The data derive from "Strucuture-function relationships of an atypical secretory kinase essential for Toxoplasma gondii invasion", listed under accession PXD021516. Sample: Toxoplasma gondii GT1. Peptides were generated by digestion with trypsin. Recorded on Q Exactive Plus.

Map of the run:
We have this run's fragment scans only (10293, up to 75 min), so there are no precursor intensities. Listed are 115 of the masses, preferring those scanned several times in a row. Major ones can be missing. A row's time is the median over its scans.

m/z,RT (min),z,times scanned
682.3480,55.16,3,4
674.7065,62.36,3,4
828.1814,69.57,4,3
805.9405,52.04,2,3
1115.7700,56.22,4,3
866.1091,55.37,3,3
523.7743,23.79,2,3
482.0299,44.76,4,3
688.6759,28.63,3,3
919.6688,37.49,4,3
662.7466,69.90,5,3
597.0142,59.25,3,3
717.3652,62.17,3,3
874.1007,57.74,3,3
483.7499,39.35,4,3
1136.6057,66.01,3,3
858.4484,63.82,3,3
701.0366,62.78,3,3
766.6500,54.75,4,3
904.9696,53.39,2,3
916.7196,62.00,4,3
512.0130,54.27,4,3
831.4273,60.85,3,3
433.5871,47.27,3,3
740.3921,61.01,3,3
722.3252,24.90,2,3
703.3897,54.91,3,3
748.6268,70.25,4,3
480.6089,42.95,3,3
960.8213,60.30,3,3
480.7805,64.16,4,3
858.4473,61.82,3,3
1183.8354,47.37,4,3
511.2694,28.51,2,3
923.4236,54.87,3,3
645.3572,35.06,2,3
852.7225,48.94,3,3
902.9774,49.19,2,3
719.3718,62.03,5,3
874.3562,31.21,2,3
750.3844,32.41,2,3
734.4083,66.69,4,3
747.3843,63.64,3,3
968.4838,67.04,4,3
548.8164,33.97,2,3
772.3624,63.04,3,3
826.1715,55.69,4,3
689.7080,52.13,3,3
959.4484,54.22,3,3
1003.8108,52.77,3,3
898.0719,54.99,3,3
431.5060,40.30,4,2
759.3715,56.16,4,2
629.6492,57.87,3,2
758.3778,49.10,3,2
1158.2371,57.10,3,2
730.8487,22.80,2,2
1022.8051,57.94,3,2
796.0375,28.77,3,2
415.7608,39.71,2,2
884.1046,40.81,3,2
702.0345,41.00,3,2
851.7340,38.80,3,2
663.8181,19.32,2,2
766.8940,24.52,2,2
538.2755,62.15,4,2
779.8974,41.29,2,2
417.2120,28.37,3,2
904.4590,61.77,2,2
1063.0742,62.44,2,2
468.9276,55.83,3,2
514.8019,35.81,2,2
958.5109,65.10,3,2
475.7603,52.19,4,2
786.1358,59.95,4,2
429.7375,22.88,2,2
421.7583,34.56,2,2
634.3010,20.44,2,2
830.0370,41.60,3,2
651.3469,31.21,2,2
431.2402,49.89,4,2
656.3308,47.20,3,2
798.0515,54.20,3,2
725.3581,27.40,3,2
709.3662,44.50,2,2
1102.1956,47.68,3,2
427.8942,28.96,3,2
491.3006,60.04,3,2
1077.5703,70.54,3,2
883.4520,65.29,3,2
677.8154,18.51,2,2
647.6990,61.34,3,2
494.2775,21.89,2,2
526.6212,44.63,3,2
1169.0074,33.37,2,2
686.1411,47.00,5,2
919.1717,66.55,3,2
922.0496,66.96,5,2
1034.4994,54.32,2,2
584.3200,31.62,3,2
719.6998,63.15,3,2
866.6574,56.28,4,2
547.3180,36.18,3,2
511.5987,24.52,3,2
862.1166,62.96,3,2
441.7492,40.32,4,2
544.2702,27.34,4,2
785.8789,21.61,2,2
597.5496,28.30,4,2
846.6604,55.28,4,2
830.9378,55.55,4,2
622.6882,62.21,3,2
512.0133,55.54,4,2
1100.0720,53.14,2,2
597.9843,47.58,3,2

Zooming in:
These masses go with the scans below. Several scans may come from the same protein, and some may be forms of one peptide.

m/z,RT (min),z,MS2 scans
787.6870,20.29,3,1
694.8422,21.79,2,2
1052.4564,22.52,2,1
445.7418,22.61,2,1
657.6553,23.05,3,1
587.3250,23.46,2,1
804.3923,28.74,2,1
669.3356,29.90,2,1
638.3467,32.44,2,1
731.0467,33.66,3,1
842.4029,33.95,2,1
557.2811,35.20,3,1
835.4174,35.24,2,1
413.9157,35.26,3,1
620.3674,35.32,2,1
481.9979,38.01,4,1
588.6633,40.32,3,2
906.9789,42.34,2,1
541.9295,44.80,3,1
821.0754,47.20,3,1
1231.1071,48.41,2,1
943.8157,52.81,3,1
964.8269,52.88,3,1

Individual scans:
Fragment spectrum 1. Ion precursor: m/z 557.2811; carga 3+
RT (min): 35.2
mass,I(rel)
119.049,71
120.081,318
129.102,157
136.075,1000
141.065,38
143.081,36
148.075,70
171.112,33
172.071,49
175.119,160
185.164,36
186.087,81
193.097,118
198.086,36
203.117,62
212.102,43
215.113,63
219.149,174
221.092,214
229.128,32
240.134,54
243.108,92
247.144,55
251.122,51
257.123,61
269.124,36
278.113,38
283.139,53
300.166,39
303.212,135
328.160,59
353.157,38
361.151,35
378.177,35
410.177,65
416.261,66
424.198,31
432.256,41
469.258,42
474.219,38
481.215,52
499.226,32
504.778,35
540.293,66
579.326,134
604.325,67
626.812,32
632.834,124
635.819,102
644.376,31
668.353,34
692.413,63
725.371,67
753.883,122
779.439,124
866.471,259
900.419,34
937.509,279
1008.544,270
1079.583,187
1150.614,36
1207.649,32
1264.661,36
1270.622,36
Fragment assignments:
  175.119 y1
  303.212 y2
  432.256 y3
  579.326 y4
  692.413 y5
  779.439 y6
  866.471 y7
  937.509 y8
  469.258 y8²⁺
  1008.544 y9
  504.778 y9²⁺
  1079.583 y10
  540.293 y10²⁺
  1150.614 y11
  1207.649 y12
  604.325 y12²⁺
  1264.661 y13
  632.834 y13²⁺
  668.353 y14²⁺
  725.371 y16²⁺
  753.883 y17²⁺
  221.092 b2
  278.113 b3
  193.097 a2
  143.081 internal AA
  172.071 internal GGG
  186.087 internal GGA
  243.108 internal GGGA
  257.123 internal AGGA
  120.081 imm(F)
  136.075 imm(Y)
ID: YGGGAGGAAAASSLFEKR
Chance of being right: 0.99

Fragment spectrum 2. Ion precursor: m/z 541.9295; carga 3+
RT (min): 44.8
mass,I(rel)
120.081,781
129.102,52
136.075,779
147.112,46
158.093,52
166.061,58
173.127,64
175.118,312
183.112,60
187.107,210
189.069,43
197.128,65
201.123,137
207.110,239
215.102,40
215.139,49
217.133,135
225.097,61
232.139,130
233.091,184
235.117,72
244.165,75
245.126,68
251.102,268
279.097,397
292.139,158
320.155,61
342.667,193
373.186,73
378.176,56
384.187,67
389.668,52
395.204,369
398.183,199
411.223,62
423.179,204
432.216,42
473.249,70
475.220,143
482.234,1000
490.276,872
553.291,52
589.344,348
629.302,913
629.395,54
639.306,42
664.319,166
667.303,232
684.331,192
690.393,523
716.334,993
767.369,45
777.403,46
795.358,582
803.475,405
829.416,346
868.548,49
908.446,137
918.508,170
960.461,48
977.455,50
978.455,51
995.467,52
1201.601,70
Fragment assignments:
  175.118 y1
  232.139 y2
  395.204 y3
  482.234 y4
  629.302 y5
  716.334 y6
  829.416 y7
  1201.601 y10
  189.069 b2
  423.179 b4
  667.303 b6
  795.358 b7
  398.183 b7²⁺
  908.446 b8
  995.467 b9
  158.093 y1-NH3
  378.176 y3-NH3
  389.668 b7-NH3²⁺
  977.455 b9-H2O
  978.455 b9-NH3
  639.306 a6
  173.127 internal LS-CO
  183.112 internal LS-H2O
  201.123 internal LS
  217.133 internal PF-CO
  233.091 internal SY-H2O
  235.117 internal PH
  245.126 internal PF
  251.102 internal SY
  292.139 internal GPH
  373.186 internal PFQ
  120.081 imm(F)
  136.075 imm(Y)
ID: MGPHPFQLSFSYGR
Chance of being right: 0.99

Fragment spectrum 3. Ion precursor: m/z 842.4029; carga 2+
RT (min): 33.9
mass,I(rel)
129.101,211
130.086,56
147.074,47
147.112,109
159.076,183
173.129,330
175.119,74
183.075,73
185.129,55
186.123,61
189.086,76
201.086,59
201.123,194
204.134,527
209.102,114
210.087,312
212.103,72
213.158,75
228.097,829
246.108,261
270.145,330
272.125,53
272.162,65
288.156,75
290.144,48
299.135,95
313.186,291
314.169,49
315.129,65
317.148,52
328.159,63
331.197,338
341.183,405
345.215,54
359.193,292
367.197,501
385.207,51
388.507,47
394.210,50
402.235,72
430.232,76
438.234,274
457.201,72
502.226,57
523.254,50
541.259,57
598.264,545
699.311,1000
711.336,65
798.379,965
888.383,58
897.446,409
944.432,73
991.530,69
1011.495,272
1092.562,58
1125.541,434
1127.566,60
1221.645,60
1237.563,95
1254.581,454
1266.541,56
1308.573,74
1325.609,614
Fragment assignments:
  147.112 y1
  204.134 y2
  367.197 y3
  438.234 y4
  598.264 y5
  699.311 y6
  798.379 y7
  897.446 y8
  1011.495 y9
  1125.541 y10
  1254.581 y11
  1325.609 y12
  159.076 b2
  246.108 b3
  359.193 b4
  430.232 b5
  129.101 y1-H2O
  130.086 y1-NH3
  186.123 y2-H2O
  1237.563 y11-NH3
  1308.573 y12-NH3
  711.336 y13-NH3²⁺
  228.097 b3-H2O
  341.183 b4-H2O
  541.259 b6-H2O
  331.197 a4
  402.235 a5
  173.129 internal SL-CO
  183.075 internal AE-H2O
  185.129 internal LA
  201.086 internal AE
  201.123 internal SL
  270.145 internal SSL-H2O
  272.162 internal SLA
  288.156 internal SSL
  313.186 internal NVV
  314.169 internal LAE
  315.129 internal AEN
  328.159 internal NNV
  457.201 internal ENNV
ID: ASSLAENNVVTC(cam)AYGK
Chance of being right: 0.99

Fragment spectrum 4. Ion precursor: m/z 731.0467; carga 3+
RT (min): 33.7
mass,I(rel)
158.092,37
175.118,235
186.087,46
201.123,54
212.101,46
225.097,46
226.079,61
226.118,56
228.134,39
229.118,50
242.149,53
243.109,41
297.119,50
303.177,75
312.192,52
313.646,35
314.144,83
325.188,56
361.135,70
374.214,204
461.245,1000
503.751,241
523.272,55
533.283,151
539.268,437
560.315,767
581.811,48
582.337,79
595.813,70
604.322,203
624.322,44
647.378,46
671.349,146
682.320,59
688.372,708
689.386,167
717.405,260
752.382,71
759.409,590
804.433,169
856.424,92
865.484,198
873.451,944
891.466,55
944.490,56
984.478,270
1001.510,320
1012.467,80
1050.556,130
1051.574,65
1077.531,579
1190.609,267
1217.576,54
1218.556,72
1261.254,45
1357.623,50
Fragment assignments:
  175.118 y1
  303.177 y2
  374.214 y3
  461.245 y4
  560.315 y5
  688.372 y6
  759.409 y7
  873.451 y8
  1001.510 y9
  533.283 b5
  604.322 b6
  717.405 b7
  804.433 b8
  891.466 b9
  1077.531 b11
  539.268 b11²⁺
  1190.609 b12
  595.813 b12²⁺
  752.382 b15²⁺
  158.092 y1-NH3
  671.349 y6-NH3
  856.424 y8-NH3
  984.478 y9-NH3
  944.490 b10-H2O
  186.087 internal NA
  201.123 internal LS
  226.118 internal PQ
  228.134 internal QV
  229.118 internal DL
  242.149 internal LQ
  243.109 internal QN
  314.144 internal QNA
  325.188 internal PQV
  361.135 internal SSAD
ID: APQVHALSSADLQNAQVSAQR
Chance of being right: 0.99

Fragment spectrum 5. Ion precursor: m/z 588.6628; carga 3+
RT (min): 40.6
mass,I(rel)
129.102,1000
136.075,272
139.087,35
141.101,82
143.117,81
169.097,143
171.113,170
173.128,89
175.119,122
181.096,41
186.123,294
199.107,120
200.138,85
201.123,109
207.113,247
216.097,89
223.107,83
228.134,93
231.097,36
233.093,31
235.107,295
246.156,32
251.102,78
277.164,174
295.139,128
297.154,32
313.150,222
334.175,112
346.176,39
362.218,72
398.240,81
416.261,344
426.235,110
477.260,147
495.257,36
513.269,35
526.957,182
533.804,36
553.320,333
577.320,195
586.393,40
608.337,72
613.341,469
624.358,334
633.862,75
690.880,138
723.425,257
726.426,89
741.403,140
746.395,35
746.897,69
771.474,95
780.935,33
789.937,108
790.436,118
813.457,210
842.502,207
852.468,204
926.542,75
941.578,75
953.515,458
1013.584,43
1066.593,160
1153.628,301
Fragment assignments:
  175.119 y1
  246.156 y2
  416.261 y4
  553.320 y5
  277.164 y5²⁺
  624.358 y6
  723.425 y7
  362.218 y7²⁺
  852.468 y8
  953.515 y9
  477.260 y9²⁺
  1066.593 y10
  533.804 y10²⁺
  1153.628 y11
  577.320 y11²⁺
  633.862 y12²⁺
  690.880 y13²⁺
  741.403 y14²⁺
  789.937 y15²⁺
  526.957 y15³⁺
  186.123 b2
  780.935 y15-H2O²⁺
  169.097 b2-NH3
  143.117 internal VA-CO
  171.113 internal VA
  173.128 internal LS-CO
  181.096 internal PT-H2O
  199.107 internal PT
  200.138 internal NL-CO
  201.123 internal LS
  216.097 internal TN
  228.134 internal NL
  231.097 internal TE
  295.139 internal PTN-H2O
  313.150 internal PTN
  426.235 internal PTNL
  513.269 internal PTNLS
  790.436 y15²⁺ isotope
ID: GKPTNLSITEVAHGLAR
Chance of being right: 0.99

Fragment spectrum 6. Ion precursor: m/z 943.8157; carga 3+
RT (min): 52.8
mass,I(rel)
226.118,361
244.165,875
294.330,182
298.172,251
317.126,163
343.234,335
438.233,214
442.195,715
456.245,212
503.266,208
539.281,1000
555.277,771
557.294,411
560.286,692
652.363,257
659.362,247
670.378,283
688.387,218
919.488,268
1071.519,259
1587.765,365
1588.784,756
Fragment assignments:
  244.165 y2
  343.234 y3
  503.266 y4
  560.286 y5
  659.362 y6
  1587.765 y14
  1071.519 y19²⁺
  688.387 b7
  456.245 b5-H2O
  557.294 b6-H2O
  670.378 b7-H2O
  226.118 internal PQ
  317.126 internal VGC(cam)
  442.195 internal PQTD
  555.277 internal PQTDL
ID: TSATLTIPQTDLPEADQQFLVGC(cam)VPK
Chance of being right: 0.90

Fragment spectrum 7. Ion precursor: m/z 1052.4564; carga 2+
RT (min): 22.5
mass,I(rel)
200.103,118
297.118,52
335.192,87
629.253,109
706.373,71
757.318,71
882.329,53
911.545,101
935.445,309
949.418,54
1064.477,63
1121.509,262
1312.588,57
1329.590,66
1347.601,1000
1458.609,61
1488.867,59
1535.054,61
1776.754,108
Fragment assignments:
  335.192 y3
  706.373 y7
  935.445 y10
  1064.477 y11
  1121.509 y12
  1347.601 y14
  1776.754 y18
  200.103 b3
  629.253 b7
  757.318 b8
  1329.590 y14-H2O
ID: GAAQGDEQPEGEGGDGNSLSTK
Chance of being right: 0.90

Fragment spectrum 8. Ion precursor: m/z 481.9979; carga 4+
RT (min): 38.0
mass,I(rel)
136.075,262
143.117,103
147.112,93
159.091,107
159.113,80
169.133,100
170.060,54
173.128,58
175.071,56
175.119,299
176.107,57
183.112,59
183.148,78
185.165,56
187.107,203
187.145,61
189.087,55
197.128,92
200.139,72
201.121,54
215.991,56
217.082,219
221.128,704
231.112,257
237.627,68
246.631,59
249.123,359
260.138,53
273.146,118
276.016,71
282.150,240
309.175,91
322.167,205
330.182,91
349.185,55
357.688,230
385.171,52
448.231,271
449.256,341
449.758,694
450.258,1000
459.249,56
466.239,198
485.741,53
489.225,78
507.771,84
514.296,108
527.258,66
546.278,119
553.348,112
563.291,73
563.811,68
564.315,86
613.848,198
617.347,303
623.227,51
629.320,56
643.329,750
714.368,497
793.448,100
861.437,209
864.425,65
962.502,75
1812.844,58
Fragment assignments:
  175.119 y1
  459.249 y3
  546.278 y4
  643.329 y5
  322.167 y5²⁺
  714.368 y6
  357.688 y6²⁺
  861.437 y7
  962.502 y8
  466.239 b5
  563.291 b6
  282.150 b6²⁺
  864.425 b9
  448.231 b5-H2O
  273.146 b6-H2O²⁺
ID: GVHTAPVSDVTFAPSHFR
Chance of being right: 0.99

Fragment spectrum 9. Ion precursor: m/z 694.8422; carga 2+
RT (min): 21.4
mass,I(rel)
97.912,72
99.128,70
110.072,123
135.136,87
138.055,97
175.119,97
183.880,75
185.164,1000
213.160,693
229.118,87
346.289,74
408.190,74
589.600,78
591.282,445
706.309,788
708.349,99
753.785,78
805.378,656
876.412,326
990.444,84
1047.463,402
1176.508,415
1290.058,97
Fragment assignments:
  175.119 y1
  591.282 y5
  706.309 y6
  805.378 y7
  876.412 y8
  990.444 y9
  1047.463 y10
  1176.508 y11
  213.160 b2
  185.164 a2
  229.118 internal VE
ID: LVEGNAVDTNNSR
Chance of being right: 0.99

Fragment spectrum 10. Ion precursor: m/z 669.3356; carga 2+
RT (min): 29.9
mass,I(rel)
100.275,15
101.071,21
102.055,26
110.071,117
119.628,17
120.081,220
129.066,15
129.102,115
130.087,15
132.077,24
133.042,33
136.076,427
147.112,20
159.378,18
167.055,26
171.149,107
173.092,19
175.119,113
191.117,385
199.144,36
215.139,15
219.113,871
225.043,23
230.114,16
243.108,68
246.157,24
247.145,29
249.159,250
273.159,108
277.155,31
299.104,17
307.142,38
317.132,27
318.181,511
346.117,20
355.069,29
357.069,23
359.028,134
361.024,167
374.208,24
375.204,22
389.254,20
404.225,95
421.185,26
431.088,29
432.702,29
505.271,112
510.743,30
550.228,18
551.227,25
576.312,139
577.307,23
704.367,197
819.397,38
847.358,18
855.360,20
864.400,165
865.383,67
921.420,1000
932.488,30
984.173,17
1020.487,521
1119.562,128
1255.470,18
Fragment assignments:
  175.119 y1
  246.157 y2
  404.225 y4
  505.271 y5
  576.312 y6
  704.367 y7
  864.400 y8
  432.702 y8²⁺
  921.420 y9
  1020.487 y10
  510.743 y10²⁺
  1119.562 y11
  219.113 b2
  318.181 b3
  191.117 a2
  171.149 internal VV-CO
  173.092 internal AT
  199.144 internal VV
  230.114 internal SAA
  247.145 internal FV
  346.117 internal GC(cam)Q
  101.071 imm(Q)
  120.081 imm(F)
  133.042 imm(C(cam))
ID: AFVVGC(cam)QATSAAR
Chance of being right: 0.99

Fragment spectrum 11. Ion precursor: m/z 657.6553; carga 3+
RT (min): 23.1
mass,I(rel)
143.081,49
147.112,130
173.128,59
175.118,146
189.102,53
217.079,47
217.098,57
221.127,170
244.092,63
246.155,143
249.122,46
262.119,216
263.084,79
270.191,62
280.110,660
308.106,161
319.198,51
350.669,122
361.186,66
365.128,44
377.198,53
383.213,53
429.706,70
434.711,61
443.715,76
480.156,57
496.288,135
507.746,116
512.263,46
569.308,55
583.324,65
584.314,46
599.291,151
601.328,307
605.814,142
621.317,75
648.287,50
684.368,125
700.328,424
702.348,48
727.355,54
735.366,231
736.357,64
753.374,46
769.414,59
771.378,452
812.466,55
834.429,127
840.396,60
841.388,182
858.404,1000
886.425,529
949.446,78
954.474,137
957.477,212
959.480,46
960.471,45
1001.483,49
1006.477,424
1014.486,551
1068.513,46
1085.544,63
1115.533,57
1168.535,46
Fragment assignments:
  175.118 y1
  246.155 y2
  383.213 y3
  512.263 y4
  599.291 y5
  700.328 y6
  350.669 y6²⁺
  771.378 y7
  858.404 y8
  429.706 y8²⁺
  957.477 y9
  1085.544 y10
  270.191 b2
  496.288 b4
  583.324 b5
  684.368 b6
  886.425 b8
  443.715 b8²⁺
  1014.486 b9
  507.746 b9²⁺
  753.374 y7-H2O
  840.396 y8-H2O
  841.388 y8-NH3
  1068.513 y10-NH3
  377.198 b7-H2O²⁺
  434.711 b8-H2O²⁺
  217.079 internal ES
  244.092 internal DQ
ID: RLPESTSDQVSATSEHAR
Chance of being right: 0.99

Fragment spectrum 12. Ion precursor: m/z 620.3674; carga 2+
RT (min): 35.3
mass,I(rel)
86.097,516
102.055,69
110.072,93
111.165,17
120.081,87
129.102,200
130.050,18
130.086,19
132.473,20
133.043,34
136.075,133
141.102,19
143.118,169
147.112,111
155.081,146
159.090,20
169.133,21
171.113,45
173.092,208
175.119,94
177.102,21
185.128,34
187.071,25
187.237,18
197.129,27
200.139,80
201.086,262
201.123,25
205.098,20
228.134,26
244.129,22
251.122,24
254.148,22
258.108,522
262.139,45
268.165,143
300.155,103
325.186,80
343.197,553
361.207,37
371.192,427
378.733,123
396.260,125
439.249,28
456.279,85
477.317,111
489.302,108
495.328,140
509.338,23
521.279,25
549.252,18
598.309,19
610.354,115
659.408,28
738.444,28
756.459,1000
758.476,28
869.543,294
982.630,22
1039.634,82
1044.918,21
Fragment assignments:
  147.112 y1
  262.139 y2
  361.207 y3
  489.302 y4
  659.408 y6
  756.459 y7
  378.733 y7²⁺
  869.543 y8
  982.630 y9
  201.086 b2
  258.108 b3
  371.192 b4
  129.102 y1-H2O
  130.086 y1-NH3
  244.129 y2-H2O
  343.197 y3-H2O
  738.444 y7-H2O
  173.092 a2
  143.118 internal GI-CO
  155.081 internal PG
  171.113 internal GI
  187.071 internal EG
  268.165 internal IPG
  300.155 internal EGI
  396.260 internal PGIK
  456.279 internal IKVD
  495.328 internal PGIKV
  610.354 internal PGIKVD
  86.097 imm(L/I)
  102.055 imm(E)
ID: AEGIIPGIKVDK
Chance of being right: 0.99

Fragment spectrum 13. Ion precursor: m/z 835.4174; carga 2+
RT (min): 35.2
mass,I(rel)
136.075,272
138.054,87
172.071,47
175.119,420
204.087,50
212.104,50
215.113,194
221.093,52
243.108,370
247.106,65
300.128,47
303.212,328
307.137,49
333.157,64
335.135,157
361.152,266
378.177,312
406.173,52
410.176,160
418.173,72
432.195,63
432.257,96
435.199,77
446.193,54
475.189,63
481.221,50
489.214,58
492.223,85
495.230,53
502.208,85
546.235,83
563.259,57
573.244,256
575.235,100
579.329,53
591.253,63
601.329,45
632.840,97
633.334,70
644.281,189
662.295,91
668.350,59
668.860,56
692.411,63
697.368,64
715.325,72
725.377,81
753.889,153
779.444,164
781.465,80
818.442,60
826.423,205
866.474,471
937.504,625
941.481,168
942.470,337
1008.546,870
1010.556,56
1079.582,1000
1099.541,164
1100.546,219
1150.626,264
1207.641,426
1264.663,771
The same neutral mass as scan 1, at another charge and at about the same time. Recurring here: that scan's y10, y11, y12, y13, y13²⁺, y14²⁺, y16²⁺ and y17²⁺.
Fragment assignments:
  175.119 y1
  303.212 y2
  432.257 y3
  579.329 y4
  692.411 y5
  779.444 y6
  866.474 y7
  937.504 y8
  1008.546 y9
  1079.582 y10
  1150.626 y11
  1207.641 y12
  1264.663 y13
  632.840 y13²⁺
  668.350 y14²⁺
  725.377 y16²⁺
  753.889 y17²⁺
  221.093 b2
  335.135 b4
  406.173 b5
  591.253 b8
  662.295 b9
  502.208 b7-H2O
  573.244 b8-H2O
  644.281 b9-H2O
  715.325 b10-H2O
  378.177 a5
  563.259 a8
  826.423 precursor-H2O²⁺
  172.071 internal GGG
  243.108 internal GGGA
  136.075 imm(Y)
ID: YGGGAGGAAAASSLFEKR
Chance of being right: 0.99

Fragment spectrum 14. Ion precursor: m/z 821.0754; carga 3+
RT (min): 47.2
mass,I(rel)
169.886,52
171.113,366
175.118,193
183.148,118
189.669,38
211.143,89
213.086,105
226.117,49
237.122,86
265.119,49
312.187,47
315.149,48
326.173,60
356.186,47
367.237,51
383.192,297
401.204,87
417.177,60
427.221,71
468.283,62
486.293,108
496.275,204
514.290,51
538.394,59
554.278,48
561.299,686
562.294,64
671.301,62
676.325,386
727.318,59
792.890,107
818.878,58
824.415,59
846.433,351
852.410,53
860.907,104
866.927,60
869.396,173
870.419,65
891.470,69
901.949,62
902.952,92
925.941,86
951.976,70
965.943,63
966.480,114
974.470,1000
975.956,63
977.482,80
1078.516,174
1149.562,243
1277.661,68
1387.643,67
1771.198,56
Fragment assignments:
  175.118 y1
  561.299 y5
  676.325 y6
  846.433 y8
  977.482 y9
  1078.516 y10
  1149.562 y11
  1277.661 y12
  818.878 y15²⁺
  869.396 y16²⁺
  925.941 y17²⁺
  974.470 y18²⁺
  171.113 b2
  401.204 b4
  514.290 b5
  965.943 y18-NH3²⁺
  383.192 b4-H2O
  496.275 b5-H2O
  486.293 a5
  183.148 internal LP-CO
  211.143 internal LP
  427.221 internal PLTD
ID: GLETLPLTDDEKATMGLDGLSER
Chance of being right: 0.99

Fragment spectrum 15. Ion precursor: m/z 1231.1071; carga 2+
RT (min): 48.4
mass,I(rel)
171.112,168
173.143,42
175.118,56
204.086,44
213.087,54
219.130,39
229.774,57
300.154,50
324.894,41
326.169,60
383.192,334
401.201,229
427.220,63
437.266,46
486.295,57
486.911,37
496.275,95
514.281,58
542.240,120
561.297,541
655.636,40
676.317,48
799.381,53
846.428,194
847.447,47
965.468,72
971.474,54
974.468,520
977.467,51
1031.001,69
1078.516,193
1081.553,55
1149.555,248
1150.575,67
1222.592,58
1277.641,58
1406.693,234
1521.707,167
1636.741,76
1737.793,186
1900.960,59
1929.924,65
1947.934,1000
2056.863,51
The same neutral mass as scan 14, in a different charge state. The peaks in common include that scan's y5, y6, y8, y9, y10, y11, y12 and y18²⁺.
Fragment assignments:
  175.118 y1
  561.297 y5
  676.317 y6
  846.428 y8
  977.467 y9
  1078.516 y10
  1149.555 y11
  1277.641 y12
  1406.693 y13
  1521.707 y14
  1636.741 y15
  1737.793 y16
  1947.934 y18
  974.468 y18²⁺
  1031.001 y19²⁺
  171.112 b2
  300.154 b3
  401.201 b4
  514.281 b5
  1929.924 y18-H2O
  965.468 y18-H2O²⁺
  383.192 b4-H2O
  496.275 b5-H2O
  799.381 b15-H2O²⁺
  1222.592 precursor-NH3²⁺
  542.240 internal PLTDD
ID: GLETLPLTDDEKATMGLDGLSER
Chance of being right: 0.99

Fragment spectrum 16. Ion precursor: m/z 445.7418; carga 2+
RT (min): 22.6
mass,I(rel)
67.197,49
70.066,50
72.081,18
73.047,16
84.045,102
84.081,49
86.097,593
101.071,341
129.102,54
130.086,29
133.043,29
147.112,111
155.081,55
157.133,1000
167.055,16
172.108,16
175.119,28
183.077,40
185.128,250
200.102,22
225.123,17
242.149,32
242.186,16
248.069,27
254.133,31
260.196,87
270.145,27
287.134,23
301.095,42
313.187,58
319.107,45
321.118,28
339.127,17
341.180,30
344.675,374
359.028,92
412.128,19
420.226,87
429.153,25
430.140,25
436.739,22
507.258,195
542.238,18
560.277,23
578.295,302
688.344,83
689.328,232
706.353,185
Fragment assignments:
  147.112 y1
  260.196 y2
  420.226 y3
  507.258 y4
  254.133 y4²⁺
  578.295 y5
  706.353 y6
  185.128 b2
  313.187 b3
  129.102 y1-H2O
  130.086 y1-NH3
  242.186 y2-H2O
  688.344 y6-H2O
  689.328 y6-NH3
  344.675 y6-H2O²⁺
  157.133 a2
  436.739 precursor-H2O²⁺
  172.108 internal QA-CO
  200.102 internal QA
  242.149 internal LQ
  248.069 internal SC(cam)
  287.134 internal QAS
  301.095 internal ASC(cam)-H2O
  319.107 internal ASC(cam)
  84.045 imm(Q-NH3)
  84.081 imm(K-NH3)
  86.097 imm(L/I)
  101.071 imm(Q)
  133.043 imm(C(cam))
ID: ALQASC(cam)LK
Chance of being right: 0.99

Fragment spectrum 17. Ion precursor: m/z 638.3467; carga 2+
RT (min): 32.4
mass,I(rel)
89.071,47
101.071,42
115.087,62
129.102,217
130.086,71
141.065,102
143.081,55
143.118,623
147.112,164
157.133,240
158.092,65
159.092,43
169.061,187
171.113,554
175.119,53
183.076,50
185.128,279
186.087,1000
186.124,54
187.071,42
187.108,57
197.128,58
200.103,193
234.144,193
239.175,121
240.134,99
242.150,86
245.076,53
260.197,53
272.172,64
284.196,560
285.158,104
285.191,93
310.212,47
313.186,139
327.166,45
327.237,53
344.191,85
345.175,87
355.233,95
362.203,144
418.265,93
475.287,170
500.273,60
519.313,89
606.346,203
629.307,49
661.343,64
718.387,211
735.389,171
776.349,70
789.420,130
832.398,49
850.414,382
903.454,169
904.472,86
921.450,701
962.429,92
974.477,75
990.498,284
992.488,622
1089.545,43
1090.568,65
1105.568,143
Fragment assignments:
  147.112 y1
  260.197 y2
  418.265 y4
  519.313 y5
  606.346 y6
  735.389 y7
  850.414 y8
  921.450 y9
  992.488 y10
  1105.568 y11
  171.113 b2
  284.196 b3
  355.233 b4
  129.102 y1-H2O
  130.086 y1-NH3
  832.398 y8-H2O
  974.477 y10-H2O
  143.118 a2
  327.237 a4
  115.087 internal AA-CO
  143.081 internal AA
  157.133 internal LA-CO
  185.128 internal LA
  187.071 internal AD
  245.076 internal DE
ID: GILAADESTGTIK
Chance of being right: 0.90

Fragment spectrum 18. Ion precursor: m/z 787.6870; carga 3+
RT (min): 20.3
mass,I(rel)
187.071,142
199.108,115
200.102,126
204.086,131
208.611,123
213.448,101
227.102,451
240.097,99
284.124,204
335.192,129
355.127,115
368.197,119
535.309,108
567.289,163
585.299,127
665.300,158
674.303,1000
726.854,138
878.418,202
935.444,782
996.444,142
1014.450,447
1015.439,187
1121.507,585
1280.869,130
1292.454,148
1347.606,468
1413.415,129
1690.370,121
Against scan 7, this peptide measures about 257.14 Da heavier. Recurring here: scan 7's y3, y10, y12 and y14. Shifted by that mass: scan 7's b8 to 1014.450 (b10 here).
Fragment assignments:
  335.192 y3
  535.309 y5
  878.418 y9
  935.444 y10
  1121.507 y12
  1347.606 y14
  674.303 y14²⁺
  585.299 b6
  1014.450 b10
  665.300 y14-H2O²⁺
  1015.439 y21-NH3²⁺
  368.197 b4-H2O
  567.289 b6-H2O
  996.444 b10-H2O
  187.071 internal EG
  199.108 internal PE-CO
  200.102 internal AQ
  227.102 internal PE
  284.124 internal PEG
ID: EKGAAQGDEQPEGEGGDGNSLSTK
Chance of being right: 0.90

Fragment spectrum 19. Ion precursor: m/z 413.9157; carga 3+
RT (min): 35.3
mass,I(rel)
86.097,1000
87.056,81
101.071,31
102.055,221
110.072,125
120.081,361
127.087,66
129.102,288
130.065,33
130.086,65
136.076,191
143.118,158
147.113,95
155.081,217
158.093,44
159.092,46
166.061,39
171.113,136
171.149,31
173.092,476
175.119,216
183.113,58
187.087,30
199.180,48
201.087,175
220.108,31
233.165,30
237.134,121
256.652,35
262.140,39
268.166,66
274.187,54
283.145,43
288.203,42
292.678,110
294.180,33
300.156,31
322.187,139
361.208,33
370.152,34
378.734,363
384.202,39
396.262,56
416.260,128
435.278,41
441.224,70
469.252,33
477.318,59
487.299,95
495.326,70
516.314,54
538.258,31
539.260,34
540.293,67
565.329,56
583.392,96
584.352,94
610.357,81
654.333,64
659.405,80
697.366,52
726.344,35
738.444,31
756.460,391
Same neutral mass as scan 12, at another charge and at about the same time. Shared peaks include scan 12's b2, y1, y2, y3, y6, y7 and y7²⁺.
Fragment assignments:
  147.113 y1
  262.140 y2
  361.208 y3
  659.405 y6
  756.460 y7
  378.734 y7²⁺
  435.278 y8²⁺
  201.087 b2
  129.102 y1-H2O
  130.086 y1-NH3
  738.444 y7-H2O
  173.092 a2
  268.166 internal IPG
  300.156 internal EGI
  396.262 internal PGIK
  495.326 internal PGIKV
  610.357 internal PGIKVD
  86.097 imm(L/I)
  102.055 imm(E)
ID: AEGIIPGIKVDK
Chance of being right: 0.99

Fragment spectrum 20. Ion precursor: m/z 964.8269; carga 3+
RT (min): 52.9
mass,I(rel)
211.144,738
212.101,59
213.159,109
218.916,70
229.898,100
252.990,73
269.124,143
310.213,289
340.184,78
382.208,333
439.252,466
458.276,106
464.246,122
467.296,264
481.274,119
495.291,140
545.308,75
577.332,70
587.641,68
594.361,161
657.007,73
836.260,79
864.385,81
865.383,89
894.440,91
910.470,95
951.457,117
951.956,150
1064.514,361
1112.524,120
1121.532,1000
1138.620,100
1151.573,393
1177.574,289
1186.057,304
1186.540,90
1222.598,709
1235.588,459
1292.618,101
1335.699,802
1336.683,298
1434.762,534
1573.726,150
Fragment assignments:
  864.385 y7
  1064.514 y9
  1177.574 y10
  1292.618 y11
  1573.726 y14
  951.956 y17²⁺
  1121.532 y20²⁺
  1186.057 y21²⁺
  1235.588 y22²⁺
  213.159 b2
  310.213 b3
  1112.524 y20-H2O²⁺
  340.184 internal PEI
  439.252 internal PIVE
  865.383 y7 isotope
ID: LVPIVEPEILTDGSHDITVC(cam)AEVTER
Chance of being right: 0.90

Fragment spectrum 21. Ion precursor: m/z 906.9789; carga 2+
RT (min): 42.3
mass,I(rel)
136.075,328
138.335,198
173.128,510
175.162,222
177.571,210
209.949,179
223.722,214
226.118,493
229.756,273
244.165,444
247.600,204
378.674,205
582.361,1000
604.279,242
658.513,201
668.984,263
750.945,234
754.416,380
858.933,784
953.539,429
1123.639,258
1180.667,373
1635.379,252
Fragment assignments:
  244.165 y2
  582.361 y5
  953.539 y9
  1123.639 y11
  1180.667 y12
  754.416 y15²⁺
ID: FASPTEGAVNGSLPQLPK
Chance of being right: 0.90

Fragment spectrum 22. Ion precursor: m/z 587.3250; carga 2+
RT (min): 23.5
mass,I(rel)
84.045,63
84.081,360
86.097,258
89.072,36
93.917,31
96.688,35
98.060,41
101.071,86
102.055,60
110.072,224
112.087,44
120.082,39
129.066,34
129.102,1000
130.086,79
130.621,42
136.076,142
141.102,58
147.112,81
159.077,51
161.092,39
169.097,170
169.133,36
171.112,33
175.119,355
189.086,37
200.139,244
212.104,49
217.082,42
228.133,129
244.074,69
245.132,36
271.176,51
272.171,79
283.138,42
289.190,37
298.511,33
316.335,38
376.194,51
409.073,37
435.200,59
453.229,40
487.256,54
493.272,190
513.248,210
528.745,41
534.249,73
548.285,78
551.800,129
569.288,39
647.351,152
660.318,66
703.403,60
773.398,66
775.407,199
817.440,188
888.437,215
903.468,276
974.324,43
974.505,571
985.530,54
Fragment assignments:
  175.119 y1
  435.200 y3
  548.285 y4
  647.351 y5
  775.407 y6
  903.468 y7
  974.505 y8
  551.800 y9²⁺
  200.139 b2
  271.176 b3
  84.045 imm(E-H2O)
  84.081 imm(K-NH3)
  86.097 imm(L/I)
  101.071 imm(Q)
  102.055 imm(E)
  112.087 imm(R-NH3)
ID: AKAQQVLMER
Chance of being right: 0.99

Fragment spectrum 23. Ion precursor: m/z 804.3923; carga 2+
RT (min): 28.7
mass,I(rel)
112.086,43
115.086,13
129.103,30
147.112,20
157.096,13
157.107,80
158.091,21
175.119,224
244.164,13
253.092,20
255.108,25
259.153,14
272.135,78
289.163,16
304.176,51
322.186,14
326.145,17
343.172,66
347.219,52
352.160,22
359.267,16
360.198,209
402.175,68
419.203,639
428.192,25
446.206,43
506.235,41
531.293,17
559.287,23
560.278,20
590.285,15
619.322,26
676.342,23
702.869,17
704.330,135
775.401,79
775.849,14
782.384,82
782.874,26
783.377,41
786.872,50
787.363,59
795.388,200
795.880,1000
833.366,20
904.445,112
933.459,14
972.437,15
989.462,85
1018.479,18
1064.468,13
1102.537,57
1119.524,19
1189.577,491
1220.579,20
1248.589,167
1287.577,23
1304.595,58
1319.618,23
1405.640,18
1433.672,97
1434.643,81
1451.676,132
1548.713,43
Fragment assignments:
  175.119 y1
  289.163 y2
  360.198 y3
  590.285 y5
  704.330 y6
  833.366 y7
  989.462 y9
  1102.537 y10
  1189.577 y11
  1304.595 y12
  1451.676 y13
  304.176 b2
  419.203 b3
  506.235 b4
  619.322 b5
  676.342 b6
  775.401 b7
  904.445 b8
  1018.479 b9
  1119.524 b10
  560.278 b10²⁺
  1248.589 b11
  1319.618 b12
  1433.672 b13
  157.107 y1-H2O
  158.091 y1-NH3
  272.135 y2-NH3
  343.172 y3-NH3
  972.437 y9-NH3
  1287.577 y12-NH3
  1434.643 y13-NH3
  402.175 b3-NH3
  795.388 precursor-H2O²⁺
  795.880 precursor-NH3²⁺
  129.103 internal GV-CO
  157.096 internal GV
  112.086 imm(R-NH3)
ID: RFDSIGVENTEANR
Chance of being right: 0.99

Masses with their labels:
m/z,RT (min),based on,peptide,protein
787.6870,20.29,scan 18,EKGAAQGDEQPEGEGGDGNSLSTK,NLE (NUC135) domain-containing protein (S7US67)
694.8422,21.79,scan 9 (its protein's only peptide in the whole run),LVEGNAVDTNNSR,non-specific serine/threonine protein kinase (S7UMJ9) (rests on one peptide)
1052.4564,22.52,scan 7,GAAQGDEQPEGEGGDGNSLSTK,NLE (NUC135) domain-containing protein (S7US67)
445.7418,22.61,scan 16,ALQASC(cam)LK,ald-1
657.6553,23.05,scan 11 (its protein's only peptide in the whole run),RLPESTSDQVSATSEHAR,Transmembrane protein (S7V2W8) (rests on one peptide)
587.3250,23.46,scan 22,AKAQQVLMER,ald-1
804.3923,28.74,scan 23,RFDSIGVENTEANR,ald-1
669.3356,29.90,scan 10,AFVVGC(cam)QATSAAR,SAG-related sequence SRS16C (A0A125YV21)
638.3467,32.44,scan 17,GILAADESTGTIK,ald-1
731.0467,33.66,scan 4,APQVHALSSADLQNAQVSAQR,"Oxidoreductase, 2OG-Fe(II) oxygenase family protein (S7UPA3)"
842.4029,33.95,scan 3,ASSLAENNVVTC(cam)AYGK,SAG-related sequence SRS16C (A0A125YV21)
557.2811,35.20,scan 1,YGGGAGGAAAASSLFEKR,a variant or close relative of ald-1
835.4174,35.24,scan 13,YGGGAGGAAAASSLFEKR,a variant or close relative of ald-1
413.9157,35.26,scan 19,AEGIIPGIKVDK,ald-1
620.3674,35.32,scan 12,AEGIIPGIKVDK,ald-1
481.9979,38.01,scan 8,GVHTAPVSDVTFAPSHFR,NLE (NUC135) domain-containing protein (S7US67)
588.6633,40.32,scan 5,GKPTNLSITEVAHGLAR,ald-1
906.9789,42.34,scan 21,FASPTEGAVNGSLPQLPK,"Oxidoreductase, 2OG-Fe(II) oxygenase family protein (S7UPA3)"
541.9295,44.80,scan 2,MGPHPFQLSFSYGR,ald-1
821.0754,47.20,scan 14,GLETLPLTDDEKATMGLDGLSER,ald-1
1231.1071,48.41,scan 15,GLETLPLTDDEKATMGLDGLSER,ald-1
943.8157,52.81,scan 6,TSATLTIPQTDLPEADQQFLVGC(cam)VPK,SAG-related sequence SRS16C (A0A125YV21)
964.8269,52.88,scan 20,LVPIVEPEILTDGSHDITVC(cam)AEVTER,ald-1

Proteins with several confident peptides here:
- Scans 1, 2, 5, 12, 13, 14, 15, 16, 17, 19, 20, 22 and 23: 10 peptides of Fructose-bisphosphate aldolase 1 (ald-1, Q8I8I2) or of its close relatives.
- Scans 3, 6 and 10: 3 peptides of SAG-related sequence SRS16C (TGGT1_320180, A0A125YV21). These scans cover residues 187-199, 219-234 and 307-332 of its 398 residues.
- Scans 4 and 21: 2 peptides of Oxidoreductase, 2OG-Fe(II) oxygenase family protein (TGGT1_290920, S7UPA3). These scans cover residues 664-681 and 743-763 of its 967 residues.
- Scans 7, 8 and 18: 3 peptides of NLE (NUC135) domain-containing protein (TGGT1_309950, S7US67). These scans cover residues 324-347 and 386-403 of its 610 residues.